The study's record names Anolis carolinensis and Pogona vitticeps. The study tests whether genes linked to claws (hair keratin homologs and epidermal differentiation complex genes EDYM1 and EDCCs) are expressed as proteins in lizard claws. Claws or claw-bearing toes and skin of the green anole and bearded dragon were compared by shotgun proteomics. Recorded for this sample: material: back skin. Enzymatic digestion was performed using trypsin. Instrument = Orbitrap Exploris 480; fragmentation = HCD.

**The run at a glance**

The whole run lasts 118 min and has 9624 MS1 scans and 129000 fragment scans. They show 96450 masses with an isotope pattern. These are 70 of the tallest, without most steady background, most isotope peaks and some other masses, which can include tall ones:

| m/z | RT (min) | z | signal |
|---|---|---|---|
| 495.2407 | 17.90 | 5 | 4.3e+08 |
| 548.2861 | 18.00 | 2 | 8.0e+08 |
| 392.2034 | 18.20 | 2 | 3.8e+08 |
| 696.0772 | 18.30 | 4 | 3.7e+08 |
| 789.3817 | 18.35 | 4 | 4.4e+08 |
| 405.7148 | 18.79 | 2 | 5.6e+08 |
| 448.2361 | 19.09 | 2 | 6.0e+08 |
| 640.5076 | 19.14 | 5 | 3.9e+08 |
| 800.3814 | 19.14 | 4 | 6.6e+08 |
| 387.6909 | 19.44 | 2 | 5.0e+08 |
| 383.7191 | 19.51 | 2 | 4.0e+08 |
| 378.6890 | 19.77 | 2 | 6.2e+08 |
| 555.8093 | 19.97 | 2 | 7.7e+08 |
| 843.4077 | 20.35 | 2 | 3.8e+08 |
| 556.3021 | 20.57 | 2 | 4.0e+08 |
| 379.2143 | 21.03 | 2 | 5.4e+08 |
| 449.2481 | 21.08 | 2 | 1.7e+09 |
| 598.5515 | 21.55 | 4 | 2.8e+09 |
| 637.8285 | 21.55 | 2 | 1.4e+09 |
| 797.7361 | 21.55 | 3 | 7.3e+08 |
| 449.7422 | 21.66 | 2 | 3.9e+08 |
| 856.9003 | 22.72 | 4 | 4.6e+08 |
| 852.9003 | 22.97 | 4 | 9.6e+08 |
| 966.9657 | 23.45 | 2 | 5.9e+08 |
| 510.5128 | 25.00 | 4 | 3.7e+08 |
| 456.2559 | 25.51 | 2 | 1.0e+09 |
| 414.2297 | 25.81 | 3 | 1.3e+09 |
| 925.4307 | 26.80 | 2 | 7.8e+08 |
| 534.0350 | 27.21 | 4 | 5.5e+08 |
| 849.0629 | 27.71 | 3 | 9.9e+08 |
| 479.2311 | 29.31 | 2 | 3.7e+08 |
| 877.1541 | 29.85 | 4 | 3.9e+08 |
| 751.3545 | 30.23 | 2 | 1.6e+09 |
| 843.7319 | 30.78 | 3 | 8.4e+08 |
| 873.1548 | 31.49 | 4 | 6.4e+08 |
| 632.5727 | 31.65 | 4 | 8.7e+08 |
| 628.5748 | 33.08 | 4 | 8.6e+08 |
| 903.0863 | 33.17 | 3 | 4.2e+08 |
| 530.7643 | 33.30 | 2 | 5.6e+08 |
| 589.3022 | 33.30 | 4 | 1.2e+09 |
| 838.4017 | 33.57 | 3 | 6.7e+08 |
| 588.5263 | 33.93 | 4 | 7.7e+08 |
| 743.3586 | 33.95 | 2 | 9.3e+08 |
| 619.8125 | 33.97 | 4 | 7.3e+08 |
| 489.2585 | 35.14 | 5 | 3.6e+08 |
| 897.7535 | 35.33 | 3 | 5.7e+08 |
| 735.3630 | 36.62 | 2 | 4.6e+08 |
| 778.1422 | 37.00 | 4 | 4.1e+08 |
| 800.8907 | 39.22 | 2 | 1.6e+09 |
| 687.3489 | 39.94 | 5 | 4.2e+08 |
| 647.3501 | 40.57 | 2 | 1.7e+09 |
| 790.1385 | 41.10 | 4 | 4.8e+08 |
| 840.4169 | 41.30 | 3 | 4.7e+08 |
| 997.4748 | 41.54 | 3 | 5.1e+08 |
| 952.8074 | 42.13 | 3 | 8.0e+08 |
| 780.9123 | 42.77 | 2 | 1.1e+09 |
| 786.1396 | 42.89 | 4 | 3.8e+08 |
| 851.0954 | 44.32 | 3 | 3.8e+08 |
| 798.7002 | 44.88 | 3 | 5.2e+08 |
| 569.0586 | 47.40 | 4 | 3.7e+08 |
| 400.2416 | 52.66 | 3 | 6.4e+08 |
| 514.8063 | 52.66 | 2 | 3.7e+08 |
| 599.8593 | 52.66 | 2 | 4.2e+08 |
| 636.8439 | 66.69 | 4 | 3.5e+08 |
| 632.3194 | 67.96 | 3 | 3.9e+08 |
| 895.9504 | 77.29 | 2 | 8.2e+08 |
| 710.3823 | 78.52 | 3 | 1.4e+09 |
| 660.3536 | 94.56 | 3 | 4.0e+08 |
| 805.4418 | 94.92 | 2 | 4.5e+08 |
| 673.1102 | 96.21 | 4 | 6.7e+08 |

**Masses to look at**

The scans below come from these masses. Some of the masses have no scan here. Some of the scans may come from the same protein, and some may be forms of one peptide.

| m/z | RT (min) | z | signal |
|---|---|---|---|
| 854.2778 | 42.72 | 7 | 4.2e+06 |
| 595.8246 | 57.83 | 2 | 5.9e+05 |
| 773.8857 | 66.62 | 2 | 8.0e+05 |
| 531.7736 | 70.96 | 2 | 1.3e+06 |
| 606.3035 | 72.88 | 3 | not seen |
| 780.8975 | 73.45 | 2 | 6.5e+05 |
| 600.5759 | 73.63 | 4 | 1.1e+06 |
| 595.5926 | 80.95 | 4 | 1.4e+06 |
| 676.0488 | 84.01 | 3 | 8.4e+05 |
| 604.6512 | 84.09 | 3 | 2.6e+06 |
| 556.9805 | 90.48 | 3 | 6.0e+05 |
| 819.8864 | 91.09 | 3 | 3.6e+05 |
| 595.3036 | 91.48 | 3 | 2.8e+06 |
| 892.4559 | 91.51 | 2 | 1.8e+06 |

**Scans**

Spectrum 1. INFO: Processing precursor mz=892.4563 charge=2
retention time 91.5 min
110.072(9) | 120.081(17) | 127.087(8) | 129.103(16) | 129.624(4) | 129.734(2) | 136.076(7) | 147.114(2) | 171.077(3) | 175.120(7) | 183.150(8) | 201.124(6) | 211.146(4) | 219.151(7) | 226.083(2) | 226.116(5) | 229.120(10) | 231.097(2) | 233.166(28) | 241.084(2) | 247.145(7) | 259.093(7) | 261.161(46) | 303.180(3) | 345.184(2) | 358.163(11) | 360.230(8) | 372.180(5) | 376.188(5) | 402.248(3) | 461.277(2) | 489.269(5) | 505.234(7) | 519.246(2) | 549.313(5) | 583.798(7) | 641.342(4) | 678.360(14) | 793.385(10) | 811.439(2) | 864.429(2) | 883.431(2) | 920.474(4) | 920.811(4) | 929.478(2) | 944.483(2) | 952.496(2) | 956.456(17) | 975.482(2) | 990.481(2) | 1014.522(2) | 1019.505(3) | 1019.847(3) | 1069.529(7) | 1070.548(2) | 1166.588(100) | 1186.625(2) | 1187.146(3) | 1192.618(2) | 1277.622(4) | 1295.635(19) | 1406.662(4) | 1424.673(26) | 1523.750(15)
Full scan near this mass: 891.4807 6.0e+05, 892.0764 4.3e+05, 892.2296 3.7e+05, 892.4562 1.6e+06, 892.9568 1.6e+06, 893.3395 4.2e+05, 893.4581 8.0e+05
Fragment annotation: 1166.59 (y9); 261.16 (b2); 233.17 (a2); 1424.67 (y11); 1295.64 (y10); 956.46 (y7); 120.08 (imm. F); 1523.75 (y12); 678.36 (y5); 358.16 (internal VEE); 229.12 (internal VE); 793.39 (y6); 360.23 (b3); 183.15 (internal PI-CO); 583.80 (y9^2); 259.09 (internal EE); 1069.53 (y8); 136.08 (imm. Y); 175.12 (y1); 219.15 (internal FV-CO); 505.23 (internal FVEE); 247.15 (internal FV); 201.12 (internal VE-CO); 549.31 (y4); 376.19 (internal FVE); 489.27 (b4); 211.15 (internal PI); 1406.66 (y11-H2O); 1277.62 (y10-H2O); 303.18 (y2); 402.25 (y3); 461.28 (a4); 231.10 (internal EE-CO); 241.08 (internal EE-H2O)
Likeliest peptide: IFVEEPIYDEFVQR (high)
Source protein: Aldehyde dehydrogenase 1A1 isoform X1 (LOC110081707, A0ABM5FSG0)

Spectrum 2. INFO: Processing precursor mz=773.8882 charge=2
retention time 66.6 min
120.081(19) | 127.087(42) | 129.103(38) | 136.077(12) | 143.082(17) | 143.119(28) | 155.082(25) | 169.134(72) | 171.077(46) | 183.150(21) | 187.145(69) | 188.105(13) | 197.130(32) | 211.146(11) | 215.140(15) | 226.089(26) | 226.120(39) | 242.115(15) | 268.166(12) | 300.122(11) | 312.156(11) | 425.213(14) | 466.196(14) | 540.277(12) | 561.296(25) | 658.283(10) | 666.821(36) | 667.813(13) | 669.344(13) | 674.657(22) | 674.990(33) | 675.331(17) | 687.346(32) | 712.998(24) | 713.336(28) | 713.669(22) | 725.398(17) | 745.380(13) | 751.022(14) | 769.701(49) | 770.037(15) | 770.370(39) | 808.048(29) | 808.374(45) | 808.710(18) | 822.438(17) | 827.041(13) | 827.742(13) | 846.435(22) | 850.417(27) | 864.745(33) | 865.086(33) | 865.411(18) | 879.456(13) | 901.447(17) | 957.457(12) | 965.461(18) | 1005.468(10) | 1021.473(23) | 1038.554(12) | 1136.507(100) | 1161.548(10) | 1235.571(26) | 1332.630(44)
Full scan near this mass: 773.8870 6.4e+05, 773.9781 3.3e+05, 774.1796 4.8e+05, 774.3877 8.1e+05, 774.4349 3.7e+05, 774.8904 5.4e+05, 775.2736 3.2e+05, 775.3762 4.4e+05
Fragment annotation: 1136.51 (y9); 187.15 (a2); 1332.63 (y11); 666.82 (y11^2); 197.13 (b2-H2O); 687.35 (y5); 850.42 (y6); 1235.57 (y10); 1021.47 (y8); 120.08 (imm. F); 215.14 (b2); 669.34 (y5-H2O); 540.28 (y4); 136.08 (imm. Y); 312.16 (internal PVD)
Likeliest peptide: TIPVDGNYFTYTR (high)
Source protein: a variant or close relative of Aldehyde dehydrogenase 1A1 isoform X1 (LOC110081707, A0ABM5FSG0)

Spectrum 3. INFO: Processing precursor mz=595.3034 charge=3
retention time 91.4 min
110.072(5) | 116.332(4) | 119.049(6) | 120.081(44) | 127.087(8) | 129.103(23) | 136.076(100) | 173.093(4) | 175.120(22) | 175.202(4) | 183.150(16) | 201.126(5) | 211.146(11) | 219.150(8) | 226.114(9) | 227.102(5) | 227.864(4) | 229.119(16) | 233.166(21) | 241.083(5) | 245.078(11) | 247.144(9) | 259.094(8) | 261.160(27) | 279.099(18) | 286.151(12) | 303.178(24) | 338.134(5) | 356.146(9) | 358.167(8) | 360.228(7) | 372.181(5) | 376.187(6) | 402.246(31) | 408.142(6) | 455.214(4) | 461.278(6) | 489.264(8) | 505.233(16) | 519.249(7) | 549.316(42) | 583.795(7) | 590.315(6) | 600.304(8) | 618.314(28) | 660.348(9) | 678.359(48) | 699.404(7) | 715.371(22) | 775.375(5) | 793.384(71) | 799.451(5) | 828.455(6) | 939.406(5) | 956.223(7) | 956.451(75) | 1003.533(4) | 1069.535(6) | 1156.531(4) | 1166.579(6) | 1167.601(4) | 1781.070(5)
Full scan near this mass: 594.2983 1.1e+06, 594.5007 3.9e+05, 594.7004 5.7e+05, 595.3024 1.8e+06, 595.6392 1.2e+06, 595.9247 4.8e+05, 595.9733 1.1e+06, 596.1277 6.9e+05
Same neutral mass as scan 1, in a different charge state and at about the same time. Recurring here: that scan's y3, y4, y5, y6, y7, y8, y9 and y9^2.
Fragment annotation: 136.08 (imm. Y); 956.45 (y7); 793.38 (y6); 678.36 (y5); 120.08 (imm. F); 549.32 (y4); 402.25 (y3); 618.31 (b5); 261.16 (b2); 303.18 (y2); 175.12 (y1); 715.37 (b6); 233.17 (a2); 279.10 (internal YD); 229.12 (internal VE); 505.23 (internal FVEE); 183.15 (internal PI-CO); 286.15 (y2-NH3); 211.15 (internal PI); 245.08 (internal DE); 660.35 (y5-H2O); 356.15 (internal EEP); 247.14 (internal FV); 219.15 (internal FV-CO); 259.09 (internal EE); 600.30 (b5-H2O); 489.26 (b4); 360.23 (b3); 583.80 (y9^2); 590.32 (a5); 828.46 (b7); 461.28 (a4); 408.14 (internal YDE); 376.19 (internal FVE); 1166.58 (y9); 1069.54 (y8); 338.13 (internal EEP-H2O); 241.08 (internal EE-H2O); 227.10 (internal EP); 775.38 (y6-H2O); 455.21 (internal VEEP)
Likeliest peptide: IFVEEPIYDEFVQR (high)
Source protein: Aldehyde dehydrogenase 1A1 isoform X1 (LOC110081707, A0ABM5FSG0)

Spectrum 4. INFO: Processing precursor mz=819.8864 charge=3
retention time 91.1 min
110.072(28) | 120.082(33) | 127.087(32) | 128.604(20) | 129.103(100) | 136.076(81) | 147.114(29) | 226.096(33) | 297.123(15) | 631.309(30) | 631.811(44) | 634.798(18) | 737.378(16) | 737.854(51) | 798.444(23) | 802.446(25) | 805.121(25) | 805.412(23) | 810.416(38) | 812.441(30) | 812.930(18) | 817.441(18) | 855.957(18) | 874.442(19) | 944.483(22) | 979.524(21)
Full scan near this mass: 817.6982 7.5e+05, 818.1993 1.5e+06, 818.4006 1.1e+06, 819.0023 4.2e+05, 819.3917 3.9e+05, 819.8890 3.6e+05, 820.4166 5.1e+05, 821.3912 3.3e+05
Fragment annotation: -
Likeliest peptide: no confident match

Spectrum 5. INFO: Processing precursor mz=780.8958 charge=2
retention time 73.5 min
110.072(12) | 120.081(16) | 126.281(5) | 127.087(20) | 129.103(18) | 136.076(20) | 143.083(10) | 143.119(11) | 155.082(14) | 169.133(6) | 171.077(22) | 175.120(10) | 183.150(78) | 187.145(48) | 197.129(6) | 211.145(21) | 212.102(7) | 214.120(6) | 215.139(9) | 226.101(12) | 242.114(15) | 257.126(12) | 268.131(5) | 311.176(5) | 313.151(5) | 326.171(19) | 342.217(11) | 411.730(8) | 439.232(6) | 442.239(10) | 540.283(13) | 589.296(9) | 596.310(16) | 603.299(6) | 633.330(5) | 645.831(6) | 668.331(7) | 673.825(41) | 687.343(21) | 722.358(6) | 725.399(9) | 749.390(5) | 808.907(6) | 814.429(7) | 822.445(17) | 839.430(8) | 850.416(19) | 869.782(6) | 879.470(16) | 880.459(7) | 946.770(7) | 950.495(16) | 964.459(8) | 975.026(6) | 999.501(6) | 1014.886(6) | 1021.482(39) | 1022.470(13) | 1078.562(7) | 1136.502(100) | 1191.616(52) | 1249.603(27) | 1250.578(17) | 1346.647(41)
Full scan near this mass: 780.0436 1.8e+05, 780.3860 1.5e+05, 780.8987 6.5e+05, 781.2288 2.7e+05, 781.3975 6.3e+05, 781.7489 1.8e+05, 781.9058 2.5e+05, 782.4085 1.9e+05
Fragment annotation: 1136.50 (y9); 183.15 (internal IP-CO); 187.15 (a2); 673.83 (y11^2); 1346.65 (y11); 1021.48 (y8); 1249.60 (y10); 687.34 (y5); 211.15 (internal IP); 136.08 (imm. Y); 326.17 (internal PID); 850.42 (y6); 120.08 (imm. F); 540.28 (y4); 175.12 (y1); 215.14 (b2); 964.46 (y7); 197.13 (b2-H2O); 439.23 (y3)
Likeliest peptide: TIPIDGNYFTYTR (high)
Source protein: Aldehyde dehydrogenase 1A1 isoform X1 (LOC110081707, A0ABM5FSG0)

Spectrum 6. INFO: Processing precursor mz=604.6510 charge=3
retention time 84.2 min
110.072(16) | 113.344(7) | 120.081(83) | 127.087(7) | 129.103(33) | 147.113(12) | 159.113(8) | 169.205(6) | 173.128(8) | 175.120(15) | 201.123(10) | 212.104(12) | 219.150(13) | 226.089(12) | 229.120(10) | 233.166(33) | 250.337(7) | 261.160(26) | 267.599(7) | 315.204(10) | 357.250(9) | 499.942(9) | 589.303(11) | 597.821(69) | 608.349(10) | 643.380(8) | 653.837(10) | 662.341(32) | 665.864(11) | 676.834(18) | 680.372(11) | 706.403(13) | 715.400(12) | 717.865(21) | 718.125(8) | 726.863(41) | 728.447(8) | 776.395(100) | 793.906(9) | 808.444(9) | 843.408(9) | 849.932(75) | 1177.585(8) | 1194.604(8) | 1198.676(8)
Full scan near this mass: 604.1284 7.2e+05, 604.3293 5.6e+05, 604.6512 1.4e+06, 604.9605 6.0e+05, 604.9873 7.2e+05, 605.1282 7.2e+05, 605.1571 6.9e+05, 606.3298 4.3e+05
Fragment annotation: 776.40 (y12^2); 120.08 (imm. F); 849.93 (y13^2); 597.82 (y9^2); 726.86 (y11^2); 233.17 (a2); 662.34 (y10^2); 261.16 (b2); 717.87 (y11-H2O^2); 175.12 (y1); 706.40 (y5); 589.30 (y9-NH3^2); 229.12 (internal VE); 201.12 (internal VE-CO)
Likeliest peptide: IFVEEPIYDEFVRR (high)
Source protein: a variant or close relative of Aldehyde dehydrogenase 1A1 isoform X1 (LOC110081707, A0ABM5FSG0)

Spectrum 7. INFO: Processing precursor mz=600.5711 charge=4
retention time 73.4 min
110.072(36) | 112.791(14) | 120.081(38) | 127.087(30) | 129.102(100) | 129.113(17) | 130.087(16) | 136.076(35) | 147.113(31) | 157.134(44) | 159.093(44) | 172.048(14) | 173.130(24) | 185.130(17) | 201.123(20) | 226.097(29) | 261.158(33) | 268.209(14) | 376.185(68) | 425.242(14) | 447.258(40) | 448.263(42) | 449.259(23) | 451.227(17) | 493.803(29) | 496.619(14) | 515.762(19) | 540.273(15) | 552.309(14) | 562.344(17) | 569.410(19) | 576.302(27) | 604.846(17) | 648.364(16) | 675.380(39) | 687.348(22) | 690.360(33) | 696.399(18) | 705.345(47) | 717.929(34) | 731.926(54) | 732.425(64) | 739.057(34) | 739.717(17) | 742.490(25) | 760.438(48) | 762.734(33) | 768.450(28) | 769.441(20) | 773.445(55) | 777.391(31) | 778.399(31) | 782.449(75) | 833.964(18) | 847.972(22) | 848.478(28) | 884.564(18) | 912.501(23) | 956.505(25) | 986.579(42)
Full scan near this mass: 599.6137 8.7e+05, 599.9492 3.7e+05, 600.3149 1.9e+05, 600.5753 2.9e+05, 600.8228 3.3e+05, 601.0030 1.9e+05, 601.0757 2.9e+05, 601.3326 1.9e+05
Fragment annotation: 129.10 (y1-H2O); 782.45 (b14^2); 376.19 (y4); 732.43 (b13^2+i); 773.45 (b14-H2O^2); 731.93 (b13^2); 705.35 (y7); 157.13 (a2); 739.06 (y20^3); 261.16 (y3); 762.73 (y21^3); 147.11 (y1); 848.48 (b15^2+i); 576.30 (y6); 912.50 (b16^2); 847.97 (b15^2); 696.40 (b12^2); 185.13 (b2); 129.11 (imm. R); 130.09 (y1-NH3)
Likeliest peptide: LADLVERDRLPLATMESIN(+0.98)GGK (fairly high)
Source protein: Aldehyde dehydrogenase 1A1 isoform X1 (LOC110081707, A0ABM5FSG0)

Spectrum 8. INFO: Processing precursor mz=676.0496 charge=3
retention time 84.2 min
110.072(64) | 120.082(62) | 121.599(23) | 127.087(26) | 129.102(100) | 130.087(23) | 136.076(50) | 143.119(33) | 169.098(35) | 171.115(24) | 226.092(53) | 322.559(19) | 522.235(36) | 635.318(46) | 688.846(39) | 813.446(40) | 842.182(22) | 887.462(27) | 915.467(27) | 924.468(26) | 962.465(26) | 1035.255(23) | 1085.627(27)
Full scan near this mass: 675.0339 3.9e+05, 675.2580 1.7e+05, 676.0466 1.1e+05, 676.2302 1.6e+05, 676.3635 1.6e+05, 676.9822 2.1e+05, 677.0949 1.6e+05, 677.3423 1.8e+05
Fragment annotation: -
Likeliest peptide: not identified

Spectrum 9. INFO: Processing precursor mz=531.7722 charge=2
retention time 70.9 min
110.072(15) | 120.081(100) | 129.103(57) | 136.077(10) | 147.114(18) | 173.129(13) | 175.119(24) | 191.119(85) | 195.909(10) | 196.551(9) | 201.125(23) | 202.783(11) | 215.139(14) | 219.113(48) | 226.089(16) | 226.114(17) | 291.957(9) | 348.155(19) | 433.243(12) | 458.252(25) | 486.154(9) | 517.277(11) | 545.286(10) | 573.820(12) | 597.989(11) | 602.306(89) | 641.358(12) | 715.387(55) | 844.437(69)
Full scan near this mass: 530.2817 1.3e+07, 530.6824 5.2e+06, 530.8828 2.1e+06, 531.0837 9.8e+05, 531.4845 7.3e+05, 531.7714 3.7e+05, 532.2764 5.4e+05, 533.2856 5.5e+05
Fragment annotation: 120.08 (imm. F); 602.31 (y5); 191.12 (a2); 844.44 (y7); 715.39 (y6); 219.11 (b2); 458.25 (y3); 175.12 (y1); 348.16 (b3); 545.29 (y4)
Likeliest peptide: AFELGSPWR (low); alternatively AFEIGSPWR (low)
These differ only by I and L, which have the same mass.
Source protein: Aldehyde dehydrogenase 1A1 isoform X1 (LOC110081707, A0ABM5FSG0)

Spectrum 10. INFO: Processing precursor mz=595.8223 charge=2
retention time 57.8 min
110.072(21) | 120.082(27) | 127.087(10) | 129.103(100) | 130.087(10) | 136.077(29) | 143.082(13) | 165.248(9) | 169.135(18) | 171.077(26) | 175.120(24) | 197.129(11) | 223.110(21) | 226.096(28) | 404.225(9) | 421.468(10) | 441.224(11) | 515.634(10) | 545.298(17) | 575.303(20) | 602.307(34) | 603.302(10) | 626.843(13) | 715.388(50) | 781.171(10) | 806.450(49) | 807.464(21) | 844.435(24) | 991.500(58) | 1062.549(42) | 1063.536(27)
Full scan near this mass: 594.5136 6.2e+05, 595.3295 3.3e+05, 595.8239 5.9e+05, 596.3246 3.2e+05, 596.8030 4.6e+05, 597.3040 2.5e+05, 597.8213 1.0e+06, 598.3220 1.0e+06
Fragment annotation: 991.50 (y8); 715.39 (y6); 1062.55 (y9); 602.31 (y5); 120.08 (imm. F); 844.44 (y7); 175.12 (y1); 441.22 (y3-NH3)
Likeliest peptide: KAFELGSPWR (low); alternatively KAFEIGSPWR (low)
These differ only by I and L, which have the same mass.
Source protein: Aldehyde dehydrogenase 1A1 isoform X1 (LOC110081707, A0ABM5FSG0)

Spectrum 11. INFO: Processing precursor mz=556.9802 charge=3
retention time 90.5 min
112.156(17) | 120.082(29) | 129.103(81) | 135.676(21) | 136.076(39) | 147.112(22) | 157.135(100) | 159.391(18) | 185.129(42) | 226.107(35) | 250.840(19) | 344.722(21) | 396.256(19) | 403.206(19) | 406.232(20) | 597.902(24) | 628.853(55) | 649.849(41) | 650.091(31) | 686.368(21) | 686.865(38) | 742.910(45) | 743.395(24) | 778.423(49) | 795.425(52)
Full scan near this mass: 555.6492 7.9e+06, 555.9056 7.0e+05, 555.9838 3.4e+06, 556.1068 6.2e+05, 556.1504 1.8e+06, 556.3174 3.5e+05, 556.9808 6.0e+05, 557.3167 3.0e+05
Fragment annotation: 157.14 (a2); 129.10 (y1-H2O); 628.85 (y11^2); 795.43 (y7); 778.42 (y14^2); 742.91 (y13^2); 185.13 (b2); 136.08 (imm. Y); 120.08 (imm. F); 147.11 (y1); 686.37 (y12^2); 406.23 (y4)
Likeliest peptide: LAIDYGIKFLETSAK (high)
Source protein: small monomeric GTPase (RAB8B, A0ABM5EX70)

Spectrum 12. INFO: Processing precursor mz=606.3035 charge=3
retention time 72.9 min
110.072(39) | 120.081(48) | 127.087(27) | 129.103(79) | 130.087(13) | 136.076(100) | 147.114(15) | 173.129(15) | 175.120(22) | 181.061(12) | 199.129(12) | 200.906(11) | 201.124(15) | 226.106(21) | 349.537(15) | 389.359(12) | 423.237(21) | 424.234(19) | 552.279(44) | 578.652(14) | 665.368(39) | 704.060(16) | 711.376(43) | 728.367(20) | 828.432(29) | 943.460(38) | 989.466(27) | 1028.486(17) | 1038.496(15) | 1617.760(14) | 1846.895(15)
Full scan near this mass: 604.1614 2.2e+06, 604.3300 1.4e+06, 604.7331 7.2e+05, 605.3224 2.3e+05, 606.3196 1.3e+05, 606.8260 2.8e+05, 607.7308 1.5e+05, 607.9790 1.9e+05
Fragment annotation: 136.08 (imm. Y); 120.08 (imm. F); 552.28 (y4); 711.38 (b7); 665.37 (y5); 943.46 (y7); 828.43 (y6); 989.47 (b9); 175.12 (y1); 423.24 (y3)
Likeliest peptide: GRELPSAYDYIEFTR (high)
Source protein: Spectrin alpha chain, non-erythrocytic 1 isoform X1 (SPTAN1, A0ABM5F608)

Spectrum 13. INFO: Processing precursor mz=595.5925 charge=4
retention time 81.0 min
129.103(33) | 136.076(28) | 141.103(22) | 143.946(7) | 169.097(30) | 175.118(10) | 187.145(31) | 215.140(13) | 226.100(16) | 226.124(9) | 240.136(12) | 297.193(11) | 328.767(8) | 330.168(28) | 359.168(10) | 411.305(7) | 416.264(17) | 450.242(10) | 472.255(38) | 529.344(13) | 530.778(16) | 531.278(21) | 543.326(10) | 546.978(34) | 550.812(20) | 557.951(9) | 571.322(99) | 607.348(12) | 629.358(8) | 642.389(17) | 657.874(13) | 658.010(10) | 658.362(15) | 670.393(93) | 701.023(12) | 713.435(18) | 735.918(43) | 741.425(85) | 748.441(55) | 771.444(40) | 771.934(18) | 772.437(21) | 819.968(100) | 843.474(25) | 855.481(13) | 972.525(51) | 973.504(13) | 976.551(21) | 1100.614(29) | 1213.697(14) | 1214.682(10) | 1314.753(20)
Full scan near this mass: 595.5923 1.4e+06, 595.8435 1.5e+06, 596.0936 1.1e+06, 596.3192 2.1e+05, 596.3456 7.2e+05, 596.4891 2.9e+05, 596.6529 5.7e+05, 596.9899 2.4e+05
Fragment annotation: 819.97 (y15^2); 571.32 (b5); 670.39 (b6); 741.43 (b7); 972.53 (y8); 735.92 (y13^2); 771.44 (y14^2); 472.26 (b4); 546.98 (y15^3); 187.15 (internal TL-CO); 169.10 (internal AP); 1100.61 (y9); 843.47 (y7); 141.10 (internal AP-CO); 772.44 (y6); 1314.75 (y11); 550.81 (y9^2); 713.44 (a7); 416.26 (y3); 1213.70 (y10); 529.34 (y4); 657.87 (y11^2); 855.48 (y16^2); 215.14 (internal TL); 607.35 (y10^2); 240.14 (internal APA); 175.12 (y1); 359.17 (b3); 543.33 (a5)
Likeliest peptide: RSDLVVAPAGVTLKEANEILQR (high)
Source protein: Inosine-5'-monophosphate dehydrogenase (IMPDH1, A0ABM5GLB9)

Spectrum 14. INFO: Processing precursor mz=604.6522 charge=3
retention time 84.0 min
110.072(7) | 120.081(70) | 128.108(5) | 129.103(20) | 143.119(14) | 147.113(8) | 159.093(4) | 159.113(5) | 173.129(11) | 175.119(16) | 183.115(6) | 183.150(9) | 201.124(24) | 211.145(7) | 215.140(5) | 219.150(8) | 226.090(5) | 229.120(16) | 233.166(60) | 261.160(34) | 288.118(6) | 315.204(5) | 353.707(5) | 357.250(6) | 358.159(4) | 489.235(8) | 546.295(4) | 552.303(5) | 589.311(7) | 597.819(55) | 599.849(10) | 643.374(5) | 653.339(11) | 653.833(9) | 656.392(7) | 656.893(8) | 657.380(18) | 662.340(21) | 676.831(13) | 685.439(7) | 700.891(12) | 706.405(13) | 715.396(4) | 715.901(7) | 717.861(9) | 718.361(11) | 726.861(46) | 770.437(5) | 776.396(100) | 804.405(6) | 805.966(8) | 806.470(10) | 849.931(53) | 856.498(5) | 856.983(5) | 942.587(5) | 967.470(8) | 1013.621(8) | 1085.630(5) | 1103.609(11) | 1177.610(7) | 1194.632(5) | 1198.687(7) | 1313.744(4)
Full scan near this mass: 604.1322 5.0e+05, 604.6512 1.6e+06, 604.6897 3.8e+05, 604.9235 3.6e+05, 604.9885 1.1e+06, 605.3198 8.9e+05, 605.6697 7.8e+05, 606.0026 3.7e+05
The same precursor as scan 6 and at about the same time. Shared peaks include that scan's b2, y1, y5, y9^2, y10^2, y11^2, y12^2 and y13^2.
Fragment annotation: 776.40 (y12^2); 120.08 (imm. F); 233.17 (a2); 597.82 (y9^2); 849.93 (y13^2); 726.86 (y11^2); 261.16 (b2); 201.12 (internal VE-CO); 662.34 (y10^2); 229.12 (internal VE); 175.12 (y1); 706.41 (y5); 718.36 (y11-H2O^2+i); 653.34 (y10-H2O^2); 717.86 (y11-H2O^2); 183.15 (internal PI-CO); 653.83 (y10-NH3^2); 489.24 (internal PIYD); 967.47 (y7-NH3); 589.31 (y9-NH3^2); 1177.61 (y9-NH3); 211.15 (internal PI); 804.41 (y6-NH3); 1194.63 (y9); 353.71 (y5^2); 358.16 (internal VEE)
Likeliest peptide: IFVEEPIYDEFVRR (high)
Source protein: a variant or close relative of Aldehyde dehydrogenase 1A1 isoform X1 (LOC110081707, A0ABM5FSG0)

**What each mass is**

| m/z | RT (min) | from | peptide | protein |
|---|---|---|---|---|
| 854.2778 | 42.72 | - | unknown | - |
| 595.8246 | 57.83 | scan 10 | KAFELGSPWR (I or L uncertain) | Aldehyde dehydrogenase 1A1 isoform X1 (A0ABM5FSG0) |
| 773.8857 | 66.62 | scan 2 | TIPVDGNYFTYTR | a variant or close relative of Aldehyde dehydrogenase 1A1 isoform X1 (A0ABM5FSG0) |
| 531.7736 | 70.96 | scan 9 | AFELGSPWR (I or L uncertain) | Aldehyde dehydrogenase 1A1 isoform X1 (A0ABM5FSG0) |
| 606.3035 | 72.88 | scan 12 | GRELPSAYDYIEFTR | SPTAN1 |
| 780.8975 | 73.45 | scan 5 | TIPIDGNYFTYTR | Aldehyde dehydrogenase 1A1 isoform X1 (A0ABM5FSG0) |
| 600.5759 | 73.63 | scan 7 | LADLVERDRLPLATMESIN(+0.98)GGK | Aldehyde dehydrogenase 1A1 isoform X1 (A0ABM5FSG0) |
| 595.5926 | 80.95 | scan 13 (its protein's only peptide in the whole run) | RSDLVVAPAGVTLKEANEILQR | IMPDH1 (rests on one peptide) |
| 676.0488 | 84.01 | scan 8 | unknown | - |
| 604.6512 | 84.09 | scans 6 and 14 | IFVEEPIYDEFVRR | a variant or close relative of Aldehyde dehydrogenase 1A1 isoform X1 (A0ABM5FSG0) |
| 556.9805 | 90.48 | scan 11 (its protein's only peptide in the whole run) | LAIDYGIKFLETSAK | RAB8B (rests on one peptide) |
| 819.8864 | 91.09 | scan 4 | unknown | - |
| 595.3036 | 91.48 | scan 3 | IFVEEPIYDEFVQR | Aldehyde dehydrogenase 1A1 isoform X1 (A0ABM5FSG0) |
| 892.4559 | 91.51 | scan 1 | IFVEEPIYDEFVQR | Aldehyde dehydrogenase 1A1 isoform X1 (A0ABM5FSG0) |

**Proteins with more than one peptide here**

- Scans 1, 2, 3, 5, 6, 7, 9, 10 and 14: 7 peptides of Aldehyde dehydrogenase 1A1 isoform X1 (LOC110081707, A0ABM5FSG0) or of its close relatives.